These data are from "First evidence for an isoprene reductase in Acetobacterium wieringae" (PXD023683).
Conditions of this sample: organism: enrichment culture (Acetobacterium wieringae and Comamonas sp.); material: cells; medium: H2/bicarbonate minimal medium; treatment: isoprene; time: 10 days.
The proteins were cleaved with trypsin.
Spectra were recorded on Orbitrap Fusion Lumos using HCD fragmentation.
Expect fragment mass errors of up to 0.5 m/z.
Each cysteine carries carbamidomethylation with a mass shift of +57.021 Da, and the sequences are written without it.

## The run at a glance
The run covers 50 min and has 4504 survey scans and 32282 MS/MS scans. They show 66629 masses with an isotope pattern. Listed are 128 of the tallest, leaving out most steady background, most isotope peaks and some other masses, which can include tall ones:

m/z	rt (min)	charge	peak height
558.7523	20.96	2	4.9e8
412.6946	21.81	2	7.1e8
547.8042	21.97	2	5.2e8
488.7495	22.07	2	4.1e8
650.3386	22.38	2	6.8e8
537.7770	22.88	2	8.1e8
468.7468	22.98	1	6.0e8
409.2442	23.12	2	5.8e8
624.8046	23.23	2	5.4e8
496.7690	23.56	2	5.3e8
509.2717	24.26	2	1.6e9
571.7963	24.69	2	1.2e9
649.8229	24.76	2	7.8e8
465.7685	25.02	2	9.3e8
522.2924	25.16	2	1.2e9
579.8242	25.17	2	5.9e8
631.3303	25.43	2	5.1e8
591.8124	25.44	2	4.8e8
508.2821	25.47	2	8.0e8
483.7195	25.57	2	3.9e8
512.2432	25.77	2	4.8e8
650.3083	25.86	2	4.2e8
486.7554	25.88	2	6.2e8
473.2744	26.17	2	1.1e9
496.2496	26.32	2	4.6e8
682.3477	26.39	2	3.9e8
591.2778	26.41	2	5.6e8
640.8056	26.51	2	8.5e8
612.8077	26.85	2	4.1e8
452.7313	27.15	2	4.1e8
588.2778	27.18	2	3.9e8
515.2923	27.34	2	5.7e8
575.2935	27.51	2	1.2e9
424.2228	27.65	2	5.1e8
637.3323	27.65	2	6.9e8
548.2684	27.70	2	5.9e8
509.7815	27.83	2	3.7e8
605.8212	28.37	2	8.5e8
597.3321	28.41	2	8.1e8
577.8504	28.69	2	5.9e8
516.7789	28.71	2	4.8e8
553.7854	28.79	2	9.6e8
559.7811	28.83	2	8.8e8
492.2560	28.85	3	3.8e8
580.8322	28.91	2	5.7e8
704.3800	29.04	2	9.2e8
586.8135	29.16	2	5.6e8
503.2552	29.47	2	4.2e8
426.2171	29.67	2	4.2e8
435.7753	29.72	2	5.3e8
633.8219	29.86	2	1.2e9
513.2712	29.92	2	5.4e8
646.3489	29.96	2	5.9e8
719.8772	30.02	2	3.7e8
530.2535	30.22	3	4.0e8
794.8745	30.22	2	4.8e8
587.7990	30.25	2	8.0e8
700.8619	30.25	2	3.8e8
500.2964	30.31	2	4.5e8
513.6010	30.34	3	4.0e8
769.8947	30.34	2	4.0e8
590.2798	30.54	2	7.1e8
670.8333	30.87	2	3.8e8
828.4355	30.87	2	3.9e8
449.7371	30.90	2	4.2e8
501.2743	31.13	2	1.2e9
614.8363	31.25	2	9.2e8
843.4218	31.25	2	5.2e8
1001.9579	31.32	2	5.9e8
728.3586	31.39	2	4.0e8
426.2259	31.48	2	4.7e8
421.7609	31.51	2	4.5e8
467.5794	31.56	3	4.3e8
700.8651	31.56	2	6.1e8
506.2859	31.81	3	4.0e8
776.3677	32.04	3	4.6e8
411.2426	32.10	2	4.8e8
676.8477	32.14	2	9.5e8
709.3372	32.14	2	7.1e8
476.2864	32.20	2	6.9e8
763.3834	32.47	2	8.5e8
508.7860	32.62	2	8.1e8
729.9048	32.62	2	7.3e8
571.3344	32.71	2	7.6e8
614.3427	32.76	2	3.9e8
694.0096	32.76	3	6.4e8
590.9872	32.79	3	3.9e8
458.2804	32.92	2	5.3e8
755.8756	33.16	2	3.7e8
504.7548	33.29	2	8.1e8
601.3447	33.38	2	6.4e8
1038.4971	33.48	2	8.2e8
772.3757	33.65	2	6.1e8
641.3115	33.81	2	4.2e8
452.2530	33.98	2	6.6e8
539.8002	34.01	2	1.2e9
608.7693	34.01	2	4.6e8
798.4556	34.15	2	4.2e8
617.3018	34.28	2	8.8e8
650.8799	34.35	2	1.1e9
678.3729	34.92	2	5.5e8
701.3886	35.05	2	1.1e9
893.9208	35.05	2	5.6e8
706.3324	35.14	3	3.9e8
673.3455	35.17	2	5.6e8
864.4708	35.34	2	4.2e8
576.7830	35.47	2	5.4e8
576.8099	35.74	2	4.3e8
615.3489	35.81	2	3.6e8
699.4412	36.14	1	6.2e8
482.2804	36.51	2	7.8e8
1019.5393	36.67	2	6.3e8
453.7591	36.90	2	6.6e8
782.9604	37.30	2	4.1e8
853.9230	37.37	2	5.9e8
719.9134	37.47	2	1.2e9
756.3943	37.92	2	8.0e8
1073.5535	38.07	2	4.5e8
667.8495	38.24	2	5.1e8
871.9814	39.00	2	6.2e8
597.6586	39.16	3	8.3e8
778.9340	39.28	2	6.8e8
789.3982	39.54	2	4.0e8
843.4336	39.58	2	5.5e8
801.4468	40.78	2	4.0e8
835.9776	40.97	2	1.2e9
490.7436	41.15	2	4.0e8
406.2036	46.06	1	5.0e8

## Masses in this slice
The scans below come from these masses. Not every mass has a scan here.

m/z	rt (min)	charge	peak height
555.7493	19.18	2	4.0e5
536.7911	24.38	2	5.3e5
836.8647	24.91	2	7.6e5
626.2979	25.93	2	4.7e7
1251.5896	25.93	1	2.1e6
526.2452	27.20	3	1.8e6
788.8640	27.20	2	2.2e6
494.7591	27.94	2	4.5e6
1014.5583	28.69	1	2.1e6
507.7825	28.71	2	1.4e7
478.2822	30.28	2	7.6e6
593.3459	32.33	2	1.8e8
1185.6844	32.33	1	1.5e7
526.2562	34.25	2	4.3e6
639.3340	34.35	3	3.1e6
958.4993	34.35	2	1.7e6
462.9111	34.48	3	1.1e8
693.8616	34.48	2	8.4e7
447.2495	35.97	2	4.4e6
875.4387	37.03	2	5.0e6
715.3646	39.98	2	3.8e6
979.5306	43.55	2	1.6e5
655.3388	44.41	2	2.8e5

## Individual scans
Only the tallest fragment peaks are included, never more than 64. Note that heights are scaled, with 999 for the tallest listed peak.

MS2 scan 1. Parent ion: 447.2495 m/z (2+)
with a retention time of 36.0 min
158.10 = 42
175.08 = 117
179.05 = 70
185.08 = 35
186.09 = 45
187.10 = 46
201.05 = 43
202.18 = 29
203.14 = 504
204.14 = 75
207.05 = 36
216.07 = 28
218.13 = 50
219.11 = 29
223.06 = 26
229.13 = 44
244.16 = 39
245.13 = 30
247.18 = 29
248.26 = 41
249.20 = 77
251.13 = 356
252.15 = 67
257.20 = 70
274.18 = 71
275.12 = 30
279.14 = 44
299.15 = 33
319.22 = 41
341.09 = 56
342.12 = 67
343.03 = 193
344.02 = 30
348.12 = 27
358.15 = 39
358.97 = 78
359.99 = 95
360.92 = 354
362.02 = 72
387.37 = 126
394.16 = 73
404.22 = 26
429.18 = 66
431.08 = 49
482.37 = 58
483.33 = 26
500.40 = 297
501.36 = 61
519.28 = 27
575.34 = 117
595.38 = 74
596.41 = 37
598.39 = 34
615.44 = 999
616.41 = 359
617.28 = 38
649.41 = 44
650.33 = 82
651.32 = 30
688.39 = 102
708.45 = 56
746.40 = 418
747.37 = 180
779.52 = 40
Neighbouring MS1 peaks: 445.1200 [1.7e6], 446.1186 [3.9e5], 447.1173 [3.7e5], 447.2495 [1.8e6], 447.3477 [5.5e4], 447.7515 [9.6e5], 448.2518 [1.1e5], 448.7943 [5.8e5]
Ions assigned: y1-NH3 at 158.10, y1 at 175.08, a2 at 251.13, y2-NH3 at 257.20, y2 at 274.18, b2 at 279.14, y3 at 387.37, b3 at 394.16, y4 at 500.40, y4 M+1 at 501.36, y5-NH3 at 598.39, y5 at 615.44, y5 M+1 at 616.41, y6 at 746.40, y6 M+1 at 747.37
Likeliest peptide: FMDLIVR
Certainty: 0.99

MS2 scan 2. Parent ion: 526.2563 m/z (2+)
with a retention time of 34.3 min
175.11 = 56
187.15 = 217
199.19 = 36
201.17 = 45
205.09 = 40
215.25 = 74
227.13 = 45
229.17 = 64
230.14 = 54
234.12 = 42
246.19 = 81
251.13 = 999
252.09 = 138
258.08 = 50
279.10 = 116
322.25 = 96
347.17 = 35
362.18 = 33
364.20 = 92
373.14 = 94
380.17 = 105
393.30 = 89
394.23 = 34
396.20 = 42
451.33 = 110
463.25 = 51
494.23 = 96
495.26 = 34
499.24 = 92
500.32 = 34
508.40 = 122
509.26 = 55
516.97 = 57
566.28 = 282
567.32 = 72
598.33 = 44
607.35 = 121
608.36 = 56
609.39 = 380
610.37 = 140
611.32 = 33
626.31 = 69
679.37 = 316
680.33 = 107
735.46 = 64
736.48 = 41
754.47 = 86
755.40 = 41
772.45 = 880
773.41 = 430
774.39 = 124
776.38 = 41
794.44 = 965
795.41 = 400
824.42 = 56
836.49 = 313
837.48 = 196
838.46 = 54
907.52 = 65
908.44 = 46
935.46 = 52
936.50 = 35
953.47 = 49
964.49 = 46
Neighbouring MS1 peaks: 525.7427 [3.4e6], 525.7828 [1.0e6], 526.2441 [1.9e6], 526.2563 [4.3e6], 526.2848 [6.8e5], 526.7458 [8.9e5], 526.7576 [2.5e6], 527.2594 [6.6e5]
Ions assigned: y1 at 175.11, b3 at 258.08, y2 at 322.25, b4 at 373.14, y3 at 451.33, y4 at 566.28, y4 M+1 at 567.32, y5 at 679.37, y5 M+1 at 680.33, y6-H2O at 776.38, y6 at 794.44, y6 M+1 at 795.41, y7 at 907.52, y7 M+1 at 908.44, y8 at 964.49
Likeliest peptide: SGIDLDEFR
Certainty: 0.99

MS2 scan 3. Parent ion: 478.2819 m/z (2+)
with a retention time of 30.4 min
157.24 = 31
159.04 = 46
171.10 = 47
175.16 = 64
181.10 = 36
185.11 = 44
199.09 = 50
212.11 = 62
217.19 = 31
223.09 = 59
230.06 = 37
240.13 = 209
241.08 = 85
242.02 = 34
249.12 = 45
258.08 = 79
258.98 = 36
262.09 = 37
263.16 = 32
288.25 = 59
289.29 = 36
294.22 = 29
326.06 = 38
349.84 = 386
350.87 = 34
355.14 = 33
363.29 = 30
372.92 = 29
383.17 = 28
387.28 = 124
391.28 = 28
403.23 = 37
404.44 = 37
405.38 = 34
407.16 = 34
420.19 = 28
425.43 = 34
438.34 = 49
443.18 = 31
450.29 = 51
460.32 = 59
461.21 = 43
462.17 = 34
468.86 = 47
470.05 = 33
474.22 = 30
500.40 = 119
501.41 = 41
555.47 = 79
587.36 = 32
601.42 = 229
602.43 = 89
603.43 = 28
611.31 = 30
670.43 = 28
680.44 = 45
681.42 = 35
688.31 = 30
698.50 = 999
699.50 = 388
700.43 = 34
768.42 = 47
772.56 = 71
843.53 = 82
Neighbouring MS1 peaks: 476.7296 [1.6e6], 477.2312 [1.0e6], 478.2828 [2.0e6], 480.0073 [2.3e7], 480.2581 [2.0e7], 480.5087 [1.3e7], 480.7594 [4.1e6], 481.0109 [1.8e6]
Ions assigned: y1 at 175.16, a2 at 230.06, b2-H2O at 240.13, b2 at 258.08, y2 at 288.25, y6++ at 349.84, b3 at 355.14, y3 at 387.28, y4 at 500.40, y4 M+1 at 501.41, y5 at 601.42, y5 M+1 at 602.43, y6-H2O at 680.44, y6 at 698.50, y6 M+1 at 699.50
Likeliest peptide: EQPTLVIR
Certainty: 0.95

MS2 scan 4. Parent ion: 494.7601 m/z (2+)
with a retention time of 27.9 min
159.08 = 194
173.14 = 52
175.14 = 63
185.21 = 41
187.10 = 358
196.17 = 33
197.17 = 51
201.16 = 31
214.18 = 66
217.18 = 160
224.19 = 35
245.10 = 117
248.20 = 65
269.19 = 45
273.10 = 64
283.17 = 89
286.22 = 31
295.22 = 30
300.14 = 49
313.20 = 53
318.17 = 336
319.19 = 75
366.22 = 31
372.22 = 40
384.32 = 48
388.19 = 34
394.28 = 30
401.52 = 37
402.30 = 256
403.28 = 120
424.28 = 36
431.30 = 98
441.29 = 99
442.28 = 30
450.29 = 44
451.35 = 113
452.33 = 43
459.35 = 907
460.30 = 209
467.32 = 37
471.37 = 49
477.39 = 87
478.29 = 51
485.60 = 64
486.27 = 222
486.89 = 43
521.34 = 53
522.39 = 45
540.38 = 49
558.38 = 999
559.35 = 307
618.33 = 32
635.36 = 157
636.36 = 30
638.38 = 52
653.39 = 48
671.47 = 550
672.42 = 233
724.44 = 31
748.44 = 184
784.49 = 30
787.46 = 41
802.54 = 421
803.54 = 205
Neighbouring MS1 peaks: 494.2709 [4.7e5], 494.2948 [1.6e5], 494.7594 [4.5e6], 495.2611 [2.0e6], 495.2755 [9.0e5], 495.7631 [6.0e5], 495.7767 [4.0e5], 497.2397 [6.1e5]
Ions assigned: a2 at 159.08, b2 at 187.10, y2 at 248.20, b3-H2O at 300.14, b3 at 318.17, y4-H2O at 384.32, y4 at 402.30, b4 at 431.30, y5-H2O at 441.29, y5 at 459.35, y5 M+1 at 460.30, y6-H2O at 540.38, y6 at 558.38, y6 M+1 at 559.35, y7-H2O at 653.39, y7 at 671.47, y7 M+1 at 672.42, y8-H2O at 784.49, y8 at 802.54, y8 M+1 at 803.54
Likeliest peptide: GEMLVGPGTK
Certainty: 0.99

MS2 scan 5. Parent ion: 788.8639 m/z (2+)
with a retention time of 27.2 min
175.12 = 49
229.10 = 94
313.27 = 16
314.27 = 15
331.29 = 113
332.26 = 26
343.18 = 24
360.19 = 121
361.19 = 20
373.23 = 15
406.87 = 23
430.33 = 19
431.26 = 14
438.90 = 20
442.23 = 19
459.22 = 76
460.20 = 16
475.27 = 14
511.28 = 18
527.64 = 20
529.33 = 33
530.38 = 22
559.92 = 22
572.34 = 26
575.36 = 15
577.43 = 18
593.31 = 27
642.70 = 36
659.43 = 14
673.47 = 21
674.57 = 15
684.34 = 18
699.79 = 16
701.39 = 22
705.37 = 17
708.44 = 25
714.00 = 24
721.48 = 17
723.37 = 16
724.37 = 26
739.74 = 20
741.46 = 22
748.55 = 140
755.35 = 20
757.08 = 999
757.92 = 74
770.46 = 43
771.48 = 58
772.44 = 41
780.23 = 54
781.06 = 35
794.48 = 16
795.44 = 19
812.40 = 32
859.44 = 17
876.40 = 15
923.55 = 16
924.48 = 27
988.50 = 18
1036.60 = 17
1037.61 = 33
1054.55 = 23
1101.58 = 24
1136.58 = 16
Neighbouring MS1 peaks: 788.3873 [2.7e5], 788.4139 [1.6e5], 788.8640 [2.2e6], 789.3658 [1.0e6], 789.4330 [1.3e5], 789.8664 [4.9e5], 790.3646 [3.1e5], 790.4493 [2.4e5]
Ions assigned: y1 at 175.12, b2 at 229.10, y2 at 331.29, b3-NH3 at 343.18, b3 at 360.19, b3 M+1 at 361.19, b4 at 459.22, b4 M+1 at 460.20, y9++ at 559.92, b5 at 572.34, y4 at 593.31, a6 at 673.47, b6 at 701.39, y5 at 708.44, b7 at 772.44, y9-NH3 at 1101.58
Likeliest peptide: NNMVIEAPDM[Oxidation]DRR
Certainty: 0.99

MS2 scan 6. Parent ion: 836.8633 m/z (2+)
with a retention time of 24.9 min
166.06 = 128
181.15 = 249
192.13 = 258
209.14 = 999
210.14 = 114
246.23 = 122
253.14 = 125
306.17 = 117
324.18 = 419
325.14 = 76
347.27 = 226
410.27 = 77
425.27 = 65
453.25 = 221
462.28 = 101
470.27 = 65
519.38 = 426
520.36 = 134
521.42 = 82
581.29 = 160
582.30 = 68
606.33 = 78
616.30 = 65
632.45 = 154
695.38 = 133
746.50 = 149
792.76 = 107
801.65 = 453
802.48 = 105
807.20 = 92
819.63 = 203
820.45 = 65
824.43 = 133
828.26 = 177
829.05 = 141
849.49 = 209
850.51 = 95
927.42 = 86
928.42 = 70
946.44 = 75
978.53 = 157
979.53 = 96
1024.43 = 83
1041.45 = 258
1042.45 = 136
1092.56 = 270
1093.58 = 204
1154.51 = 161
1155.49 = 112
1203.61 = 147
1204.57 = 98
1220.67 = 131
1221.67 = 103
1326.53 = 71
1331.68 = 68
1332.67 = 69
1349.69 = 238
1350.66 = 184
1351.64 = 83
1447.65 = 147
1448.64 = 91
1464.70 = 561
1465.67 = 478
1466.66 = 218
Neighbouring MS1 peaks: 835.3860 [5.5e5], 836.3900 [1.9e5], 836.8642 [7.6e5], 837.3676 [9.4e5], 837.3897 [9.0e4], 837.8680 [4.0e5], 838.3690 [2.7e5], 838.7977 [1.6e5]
Ions assigned: nothing assigned
Likeliest peptide: none found

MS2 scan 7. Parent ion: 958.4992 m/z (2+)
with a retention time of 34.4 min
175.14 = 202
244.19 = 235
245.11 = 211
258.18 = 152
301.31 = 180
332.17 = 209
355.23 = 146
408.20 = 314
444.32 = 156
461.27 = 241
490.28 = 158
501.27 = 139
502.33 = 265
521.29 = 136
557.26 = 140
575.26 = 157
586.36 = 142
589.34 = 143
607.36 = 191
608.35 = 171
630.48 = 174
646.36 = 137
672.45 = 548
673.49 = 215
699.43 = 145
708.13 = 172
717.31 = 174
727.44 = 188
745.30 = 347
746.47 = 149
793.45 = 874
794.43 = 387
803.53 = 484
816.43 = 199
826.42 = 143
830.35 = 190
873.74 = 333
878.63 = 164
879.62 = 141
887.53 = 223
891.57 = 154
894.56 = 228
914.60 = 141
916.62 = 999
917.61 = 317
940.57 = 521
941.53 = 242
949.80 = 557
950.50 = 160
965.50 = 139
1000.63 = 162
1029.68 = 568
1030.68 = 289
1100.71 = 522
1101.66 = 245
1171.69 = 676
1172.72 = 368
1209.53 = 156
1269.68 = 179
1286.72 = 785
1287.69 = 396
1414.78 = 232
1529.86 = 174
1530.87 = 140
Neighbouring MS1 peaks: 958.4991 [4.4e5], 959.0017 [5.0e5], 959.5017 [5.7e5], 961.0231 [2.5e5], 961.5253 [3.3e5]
Ions assigned: y1 at 175.14, b3 at 258.18, b9++ at 444.32, y4 or b5 at 502.33, y11++ at 586.36, b6 at 630.48, y6 at 672.45, y6 M+1 at 673.49, y13++ or b14++ at 708.13, a7 at 717.31, b7-H2O at 727.44, b7 at 745.30, b7 M+1 at 746.47, y7 at 803.53, b8 at 816.43, y16++ at 873.74, b9 at 887.53, y8 at 916.62, y8 M+1 at 917.61, precursor-H2O++ at 949.80, b10 at 1000.63, y9 at 1029.68, y9 M+1 at 1030.68, y10 at 1100.71, y10 M+1 at 1101.66, y11 at 1171.69, y11 M+1 at 1172.72, y12-NH3 at 1269.68, y12 at 1286.72, y12 M+1 at 1287.69, b14 or y13 at 1414.78, y14 at 1529.86, y14 M+1 at 1530.87
Likeliest peptide: AVSEDKDAAILMGINVNR
Certainty: 0.99

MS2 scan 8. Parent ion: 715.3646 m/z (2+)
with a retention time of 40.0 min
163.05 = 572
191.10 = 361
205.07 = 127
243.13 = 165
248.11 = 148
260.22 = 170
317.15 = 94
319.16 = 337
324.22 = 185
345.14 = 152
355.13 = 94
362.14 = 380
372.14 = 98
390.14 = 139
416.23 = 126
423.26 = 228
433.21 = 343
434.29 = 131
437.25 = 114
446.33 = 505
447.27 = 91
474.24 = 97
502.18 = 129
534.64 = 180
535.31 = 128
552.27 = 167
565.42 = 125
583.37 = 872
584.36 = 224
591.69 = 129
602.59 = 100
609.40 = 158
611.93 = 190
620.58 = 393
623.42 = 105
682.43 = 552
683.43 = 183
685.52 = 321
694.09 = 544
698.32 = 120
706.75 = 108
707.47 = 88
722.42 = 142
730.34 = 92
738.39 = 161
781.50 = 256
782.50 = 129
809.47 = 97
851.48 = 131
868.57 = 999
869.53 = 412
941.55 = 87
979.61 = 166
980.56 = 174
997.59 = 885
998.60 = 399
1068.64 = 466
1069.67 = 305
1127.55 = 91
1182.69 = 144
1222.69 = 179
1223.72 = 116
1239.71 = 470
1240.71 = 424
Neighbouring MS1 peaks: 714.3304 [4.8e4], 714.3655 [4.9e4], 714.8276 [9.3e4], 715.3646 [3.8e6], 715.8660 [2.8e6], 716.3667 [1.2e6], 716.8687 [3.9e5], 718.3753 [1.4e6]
Ions assigned: a1 at 163.05, b1 at 191.10, b2 at 248.11, y2 at 260.22, b3-NH3 at 345.14, b3 at 362.14, b4-NH3 at 416.23, b4 at 433.21, b4 M+1 at 434.29, y3 at 446.33, y3 M+1 at 447.27, y4-H2O at 565.42, y4 at 583.37, y4 M+1 at 584.36, y11++ at 620.58, y5 at 682.43, y5 M+1 at 683.43, b7-H2O at 730.34, y6 at 781.50, y6 M+1 at 782.50, y7-NH3 at 851.48, y7 at 868.57, y7 M+1 at 869.53, y8-H2O at 979.61, y8-NH3 at 980.56, y8 at 997.59, y8 M+1 at 998.60, y9 at 1068.64, y9 M+1 at 1069.67, y10 at 1182.69, y11-NH3 at 1222.69, y11-NH3 M+1 at 1223.72, y11 at 1239.71, y11 M+1 at 1240.71
Likeliest peptide: [Carbamyl]-FGNAESVVHWLK
Certainty: 0.85

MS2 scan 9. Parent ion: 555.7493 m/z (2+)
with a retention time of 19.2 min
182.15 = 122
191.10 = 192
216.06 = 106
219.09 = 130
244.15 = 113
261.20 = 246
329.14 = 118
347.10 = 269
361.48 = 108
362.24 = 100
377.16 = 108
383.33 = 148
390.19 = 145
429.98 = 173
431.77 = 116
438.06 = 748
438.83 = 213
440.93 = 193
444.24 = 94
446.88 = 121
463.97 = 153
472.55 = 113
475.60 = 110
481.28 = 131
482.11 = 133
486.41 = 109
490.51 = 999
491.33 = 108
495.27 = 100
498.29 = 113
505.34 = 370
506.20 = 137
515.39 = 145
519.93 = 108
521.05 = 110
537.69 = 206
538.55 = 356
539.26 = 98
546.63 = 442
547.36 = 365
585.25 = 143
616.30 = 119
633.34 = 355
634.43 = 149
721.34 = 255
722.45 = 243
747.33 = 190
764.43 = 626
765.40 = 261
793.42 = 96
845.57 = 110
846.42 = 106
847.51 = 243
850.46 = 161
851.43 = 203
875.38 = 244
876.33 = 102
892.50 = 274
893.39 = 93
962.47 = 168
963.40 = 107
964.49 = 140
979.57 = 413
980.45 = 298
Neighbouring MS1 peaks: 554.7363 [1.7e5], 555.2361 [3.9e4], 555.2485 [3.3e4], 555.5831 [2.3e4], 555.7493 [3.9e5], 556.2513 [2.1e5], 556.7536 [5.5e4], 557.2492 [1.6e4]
Ions assigned: a2 at 191.10, b2 at 219.09, y2-NH3 or y4-H2O++ at 244.15, y2 at 261.20, b3-H2O at 329.14, b3 at 347.10, y3 at 390.19, y7++ at 446.88, y8++ at 490.51, y4 at 505.34, y4 M+1 at 506.20, precursor-H2O++ at 546.63, y5-NH3 at 616.30, y5 at 633.34, y5 M+1 at 634.43, b6 at 721.34, y6 at 764.43, y6 M+1 at 765.40, b7 at 850.46, y7 at 892.50, y7 M+1 at 893.39, y8-NH3 at 962.47, y8-NH3 M+1 at 963.40, b8 at 964.49, y8 at 979.57, y8 M+1 at 980.45
Likeliest peptide: MSQMKDENK
Certainty: 0.99

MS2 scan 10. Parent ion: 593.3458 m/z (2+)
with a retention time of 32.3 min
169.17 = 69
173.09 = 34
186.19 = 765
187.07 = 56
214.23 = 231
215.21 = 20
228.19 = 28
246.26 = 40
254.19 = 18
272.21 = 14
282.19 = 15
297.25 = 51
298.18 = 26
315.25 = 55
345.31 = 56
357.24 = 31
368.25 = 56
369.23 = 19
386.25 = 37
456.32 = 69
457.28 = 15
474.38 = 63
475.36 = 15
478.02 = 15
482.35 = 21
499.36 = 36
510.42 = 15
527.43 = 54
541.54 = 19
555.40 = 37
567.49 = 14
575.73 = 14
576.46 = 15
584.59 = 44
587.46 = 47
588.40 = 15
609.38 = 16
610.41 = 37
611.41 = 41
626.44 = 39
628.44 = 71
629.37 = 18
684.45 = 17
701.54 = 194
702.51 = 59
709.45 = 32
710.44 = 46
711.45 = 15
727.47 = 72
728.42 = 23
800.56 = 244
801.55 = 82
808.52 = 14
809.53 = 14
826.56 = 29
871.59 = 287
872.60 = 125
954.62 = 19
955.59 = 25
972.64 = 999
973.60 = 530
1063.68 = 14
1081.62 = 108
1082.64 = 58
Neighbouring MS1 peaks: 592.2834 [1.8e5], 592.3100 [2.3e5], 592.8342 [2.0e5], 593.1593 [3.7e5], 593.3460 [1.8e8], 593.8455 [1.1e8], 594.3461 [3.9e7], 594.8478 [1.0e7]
Ions assigned: a2 at 186.19, b2 at 214.23, y2-H2O at 228.19, y2 at 246.26, b3-H2O at 297.25, b3 at 315.25, y3 at 345.31, b4-H2O at 368.25, b4 at 386.25, y4-H2O at 456.32, y4-H2O M+1 at 457.28, y4 at 474.38, y4 M+1 at 475.36, precursor-H2O++ at 584.59, y5 at 587.46, y5 M+1 at 588.40, y6 at 701.54, y6 M+1 at 702.51, y7 at 800.56, y7 M+1 at 801.55, y8 at 871.59, y8 M+1 at 872.60, y9-NH3 at 955.59, y9 at 972.64, y9 M+1 at 973.60
Likeliest peptide: NVTAVNLEVVK
Certainty: 0.99

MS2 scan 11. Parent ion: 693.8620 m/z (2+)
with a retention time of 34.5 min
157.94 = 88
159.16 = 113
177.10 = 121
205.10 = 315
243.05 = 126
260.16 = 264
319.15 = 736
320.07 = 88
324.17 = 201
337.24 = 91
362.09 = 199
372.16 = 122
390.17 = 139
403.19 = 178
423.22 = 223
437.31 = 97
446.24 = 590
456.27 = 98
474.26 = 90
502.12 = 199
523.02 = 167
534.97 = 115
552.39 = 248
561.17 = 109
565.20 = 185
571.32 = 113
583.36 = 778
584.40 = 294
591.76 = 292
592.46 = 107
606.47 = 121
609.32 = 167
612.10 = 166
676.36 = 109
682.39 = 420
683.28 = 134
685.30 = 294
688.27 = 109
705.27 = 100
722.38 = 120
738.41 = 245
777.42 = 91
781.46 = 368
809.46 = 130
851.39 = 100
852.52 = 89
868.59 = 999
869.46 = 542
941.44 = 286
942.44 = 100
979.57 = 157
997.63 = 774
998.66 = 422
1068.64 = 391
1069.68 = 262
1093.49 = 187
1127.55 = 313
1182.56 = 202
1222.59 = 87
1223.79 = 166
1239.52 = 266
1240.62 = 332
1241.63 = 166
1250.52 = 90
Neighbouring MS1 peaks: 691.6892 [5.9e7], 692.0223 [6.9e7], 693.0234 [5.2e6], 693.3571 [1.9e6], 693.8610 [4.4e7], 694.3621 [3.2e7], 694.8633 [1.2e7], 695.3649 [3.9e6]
Compared with scan 8, this peptide measures about 43.01 Da lighter. Shared peaks include scan 8's y4, y5, y6, y7, y8, y9, y10 and y11. Shifted by that mass: scan 8's b2 to 205.10, b3 to 319.15, b4 to 390.17.
Ions assigned: imm(W) at 159.16, a2 at 177.10, b2 at 205.10, y2 at 260.16, b3 at 319.15, a4 at 362.09, b4-H2O at 372.16, b4 at 390.17, y3 at 446.24, b5-NH3 at 502.12, y9++ at 534.97, y4 at 583.36, y4 M+1 at 584.40, y5 at 682.39, y5 M+1 at 683.28, b7-NH3 at 688.27, b7 at 705.27, y6 at 781.46, y7 at 868.59, y7 M+1 at 869.46, b9 at 941.44, b9 M+1 at 942.44, y8-H2O at 979.57, y8 at 997.63, y8 M+1 at 998.66, y9 at 1068.64, y9 M+1 at 1069.68, b10 at 1127.55, y10 at 1182.56, b11-H2O or y11-NH3 at 1222.59, y11 at 1239.52, b11 at 1240.62, b11 M+1 at 1241.63
Likeliest peptide: FGNAESVVHWLK
Certainty: 0.99

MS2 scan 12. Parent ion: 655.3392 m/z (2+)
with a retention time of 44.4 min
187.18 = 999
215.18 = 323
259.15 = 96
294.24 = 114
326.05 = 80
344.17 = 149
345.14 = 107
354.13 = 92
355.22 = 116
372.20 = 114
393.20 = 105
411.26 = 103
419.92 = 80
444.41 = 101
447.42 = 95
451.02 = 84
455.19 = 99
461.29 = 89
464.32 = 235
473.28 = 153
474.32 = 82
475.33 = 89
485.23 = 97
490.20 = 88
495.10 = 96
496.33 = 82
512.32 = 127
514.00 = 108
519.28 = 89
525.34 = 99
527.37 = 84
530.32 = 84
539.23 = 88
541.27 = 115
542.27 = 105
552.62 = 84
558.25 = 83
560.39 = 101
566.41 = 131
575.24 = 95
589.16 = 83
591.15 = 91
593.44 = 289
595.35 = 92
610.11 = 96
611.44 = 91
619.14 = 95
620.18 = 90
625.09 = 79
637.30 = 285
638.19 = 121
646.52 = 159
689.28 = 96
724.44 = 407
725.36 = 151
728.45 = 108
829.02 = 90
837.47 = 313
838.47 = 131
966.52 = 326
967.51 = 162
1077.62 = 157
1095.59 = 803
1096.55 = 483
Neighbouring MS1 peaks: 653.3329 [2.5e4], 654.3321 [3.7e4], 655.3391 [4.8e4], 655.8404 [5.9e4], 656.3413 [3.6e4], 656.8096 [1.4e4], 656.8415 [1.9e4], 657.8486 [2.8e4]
Ions assigned: a2 at 187.18, b2 at 215.18, y2 at 294.24, b3 at 344.17, b4-H2O at 455.19, y4 at 464.32, b4 at 473.28, y5 at 593.44, precursor-H2O++ at 646.52, y6 at 724.44, y6 M+1 at 725.36, y7 at 837.47, y7 M+1 at 838.47, y8 at 966.52, y8 M+1 at 967.51, y9-H2O at 1077.62, y9 at 1095.59, y9 M+1 at 1096.55
Likeliest peptide: TLEEIMEGLFK
Certainty: 0.99

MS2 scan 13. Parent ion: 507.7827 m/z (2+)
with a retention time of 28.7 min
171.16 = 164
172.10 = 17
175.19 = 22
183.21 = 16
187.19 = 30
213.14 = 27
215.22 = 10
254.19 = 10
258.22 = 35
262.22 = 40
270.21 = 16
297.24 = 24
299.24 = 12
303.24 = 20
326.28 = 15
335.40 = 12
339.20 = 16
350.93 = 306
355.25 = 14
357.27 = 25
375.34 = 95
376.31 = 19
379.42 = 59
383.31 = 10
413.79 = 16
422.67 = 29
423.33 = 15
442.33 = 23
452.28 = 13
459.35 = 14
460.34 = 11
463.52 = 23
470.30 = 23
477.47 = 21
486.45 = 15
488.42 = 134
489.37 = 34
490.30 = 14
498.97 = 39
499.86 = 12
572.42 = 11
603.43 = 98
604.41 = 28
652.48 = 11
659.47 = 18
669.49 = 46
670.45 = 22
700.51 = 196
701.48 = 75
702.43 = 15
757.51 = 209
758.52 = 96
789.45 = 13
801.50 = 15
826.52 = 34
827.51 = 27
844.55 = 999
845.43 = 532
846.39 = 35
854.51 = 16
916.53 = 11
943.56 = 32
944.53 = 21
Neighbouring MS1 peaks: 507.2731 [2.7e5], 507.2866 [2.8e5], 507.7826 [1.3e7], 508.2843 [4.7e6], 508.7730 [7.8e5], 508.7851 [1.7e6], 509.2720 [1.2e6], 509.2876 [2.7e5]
Ions assigned: b2 at 171.16, y1 at 175.19, b3 at 258.22, y2 at 262.22, b4-H2O at 297.24, y6++ at 350.93, y3-H2O at 357.27, y3 at 375.34, y3 M+1 at 376.31, y7++ at 379.42, y4-H2O at 470.30, y4 at 488.42, y4 M+1 at 489.37, precursor-H2O++ at 498.97, y5 at 603.43, y5 M+1 at 604.41, y6 at 700.51, y6 M+1 at 701.48, y7 at 757.51, y7 M+1 at 758.52, y8-H2O at 826.52, y8 at 844.55, y8 M+1 at 845.43, y9 at 943.56, y9 M+1 at 944.53
Likeliest peptide: AVSGPDIISR
Certainty: 0.99

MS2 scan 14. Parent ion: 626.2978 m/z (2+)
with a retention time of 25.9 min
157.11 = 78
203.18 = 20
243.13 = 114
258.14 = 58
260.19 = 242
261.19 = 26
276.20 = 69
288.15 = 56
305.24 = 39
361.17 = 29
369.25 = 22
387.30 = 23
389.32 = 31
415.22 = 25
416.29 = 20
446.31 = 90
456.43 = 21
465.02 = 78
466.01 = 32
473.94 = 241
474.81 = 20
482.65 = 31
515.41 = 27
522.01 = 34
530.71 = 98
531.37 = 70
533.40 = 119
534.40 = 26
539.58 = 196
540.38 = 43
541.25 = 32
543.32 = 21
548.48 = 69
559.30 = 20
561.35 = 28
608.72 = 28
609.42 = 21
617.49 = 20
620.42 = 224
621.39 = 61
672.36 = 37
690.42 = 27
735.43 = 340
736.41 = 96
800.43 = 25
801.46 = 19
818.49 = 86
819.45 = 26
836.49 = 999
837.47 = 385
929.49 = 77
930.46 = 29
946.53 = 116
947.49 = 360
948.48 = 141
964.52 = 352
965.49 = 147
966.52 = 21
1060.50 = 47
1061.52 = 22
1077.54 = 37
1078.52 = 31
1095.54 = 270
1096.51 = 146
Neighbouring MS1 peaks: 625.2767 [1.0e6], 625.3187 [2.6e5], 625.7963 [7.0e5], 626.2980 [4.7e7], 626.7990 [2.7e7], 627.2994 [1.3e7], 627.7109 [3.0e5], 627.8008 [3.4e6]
Ions assigned: b2 at 157.11, y2-H2O at 258.14, a3 at 260.19, y2 at 276.20, b3 at 288.15, y3 at 389.32, b4 at 416.29, y4 at 446.31, y9-H2O++ at 473.94, y5-H2O at 515.41, y5 at 533.40, y5 M+1 at 534.40, y10-H2O++ at 539.58, y10++ at 548.48, precursor-H2O++ at 617.49, y6 at 620.42, y6 M+1 at 621.39, y7 at 735.43, y7 M+1 at 736.41, y8-H2O at 818.49, y8 at 836.49, y8 M+1 at 837.47, y9-H2O at 946.53, y9-NH3 at 947.49, y9-NH3 M+1 at 948.48, y9 at 964.52, y9 M+1 at 965.49, y10 at 1095.54, y10 M+1 at 1096.51
Likeliest peptide: GVMQTDSSGLEK
Certainty: 0.99

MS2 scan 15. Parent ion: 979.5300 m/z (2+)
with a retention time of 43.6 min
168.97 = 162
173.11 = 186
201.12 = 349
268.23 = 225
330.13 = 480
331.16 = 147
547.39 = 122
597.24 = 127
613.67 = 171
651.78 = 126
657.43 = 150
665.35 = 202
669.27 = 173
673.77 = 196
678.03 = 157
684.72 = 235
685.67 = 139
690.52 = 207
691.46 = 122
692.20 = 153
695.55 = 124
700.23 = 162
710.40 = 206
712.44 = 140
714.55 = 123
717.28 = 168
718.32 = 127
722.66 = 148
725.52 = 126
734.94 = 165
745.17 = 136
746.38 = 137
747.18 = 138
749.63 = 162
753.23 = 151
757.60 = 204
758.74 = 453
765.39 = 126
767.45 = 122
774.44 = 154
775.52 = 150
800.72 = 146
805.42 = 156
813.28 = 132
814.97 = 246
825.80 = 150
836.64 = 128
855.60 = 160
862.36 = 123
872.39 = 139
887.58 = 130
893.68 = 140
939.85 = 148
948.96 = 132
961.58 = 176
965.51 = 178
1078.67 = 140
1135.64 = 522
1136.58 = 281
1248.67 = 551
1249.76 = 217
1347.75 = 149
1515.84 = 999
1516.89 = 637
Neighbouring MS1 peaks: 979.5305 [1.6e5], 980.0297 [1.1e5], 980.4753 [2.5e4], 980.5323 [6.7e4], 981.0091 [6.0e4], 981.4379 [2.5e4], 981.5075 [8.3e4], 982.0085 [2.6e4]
Ions assigned: a2 at 173.11, b2 at 201.12, b3 at 330.13, y6 at 690.52, y6 M+1 at 691.46, b7 at 710.40, y14++ at 758.74, y7 at 805.42, y15++ at 814.97, y8 at 965.51, y9 at 1078.67, y10 at 1135.64, y10 M+1 at 1136.58, y11 at 1248.67, y11 M+1 at 1249.76, y12 at 1347.75, y14 at 1515.84, y14 M+1 at 1516.89
Likeliest peptide: SLEIPAVLGLCDITETVK
Certainty: 0.99

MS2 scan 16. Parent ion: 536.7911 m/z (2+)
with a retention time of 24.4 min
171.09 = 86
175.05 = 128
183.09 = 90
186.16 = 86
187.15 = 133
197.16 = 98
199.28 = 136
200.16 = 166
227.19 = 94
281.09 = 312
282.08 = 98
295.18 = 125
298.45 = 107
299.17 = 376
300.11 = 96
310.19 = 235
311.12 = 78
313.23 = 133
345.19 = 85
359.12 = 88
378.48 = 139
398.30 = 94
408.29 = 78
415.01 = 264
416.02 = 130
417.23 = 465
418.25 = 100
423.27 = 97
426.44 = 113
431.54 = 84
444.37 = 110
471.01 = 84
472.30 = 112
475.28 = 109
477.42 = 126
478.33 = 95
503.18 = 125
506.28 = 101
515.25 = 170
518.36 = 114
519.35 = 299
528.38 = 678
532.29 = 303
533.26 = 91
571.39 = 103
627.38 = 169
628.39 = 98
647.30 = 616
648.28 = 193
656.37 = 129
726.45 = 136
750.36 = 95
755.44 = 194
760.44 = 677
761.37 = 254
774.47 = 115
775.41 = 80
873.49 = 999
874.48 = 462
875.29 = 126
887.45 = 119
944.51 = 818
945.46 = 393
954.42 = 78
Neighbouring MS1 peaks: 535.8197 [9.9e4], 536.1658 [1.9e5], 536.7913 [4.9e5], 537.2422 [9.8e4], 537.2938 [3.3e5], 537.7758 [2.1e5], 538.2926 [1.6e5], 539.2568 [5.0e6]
Ions assigned: y1 at 175.05, b2-NH3 at 183.09, b2 at 200.16, b3-H2O at 295.18, b3 at 313.23, a4 at 398.30, b4-H2O at 408.29, y4 at 417.23, y4 M+1 at 418.25, b4 at 426.44, y5-NH3 at 515.25, y5 at 532.29, y5 M+1 at 533.26, y6 at 647.30, y6 M+1 at 648.28, b6 at 656.37, y7 at 760.44, y7 M+1 at 761.37, y8 at 873.49, y8 M+1 at 874.48, y9 at 944.51, y9 M+1 at 945.46
Likeliest peptide: KALLDDAGNR
Certainty: 0.99

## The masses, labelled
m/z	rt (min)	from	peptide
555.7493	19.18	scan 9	MSQMKDENK
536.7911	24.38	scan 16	KALLDDAGNR
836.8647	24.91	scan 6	no label
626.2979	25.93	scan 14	GVMQTDSSGLEK
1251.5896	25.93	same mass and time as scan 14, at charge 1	GVMQTDSSGLEK
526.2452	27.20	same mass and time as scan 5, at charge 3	NNMVIEAPDM[Oxidation]DRR
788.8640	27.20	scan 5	NNMVIEAPDM[Oxidation]DRR
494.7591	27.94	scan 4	GEMLVGPGTK
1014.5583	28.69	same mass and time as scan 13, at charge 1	AVSGPDIISR
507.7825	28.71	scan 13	AVSGPDIISR
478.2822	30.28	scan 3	EQPTLVIR
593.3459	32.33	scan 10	NVTAVNLEVVK
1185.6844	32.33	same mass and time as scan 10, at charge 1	NVTAVNLEVVK
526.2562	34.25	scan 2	SGIDLDEFR
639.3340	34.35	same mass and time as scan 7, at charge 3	AVSEDKDAAILMGINVNR
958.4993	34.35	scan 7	AVSEDKDAAILMGINVNR
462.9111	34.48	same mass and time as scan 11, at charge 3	FGNAESVVHWLK
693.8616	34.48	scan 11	FGNAESVVHWLK
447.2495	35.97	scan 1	FMDLIVR
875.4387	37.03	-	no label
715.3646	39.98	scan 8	[Carbamyl]-FGNAESVVHWLK
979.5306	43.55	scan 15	SLEIPAVLGLCDITETVK
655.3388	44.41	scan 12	TLEEIMEGLFK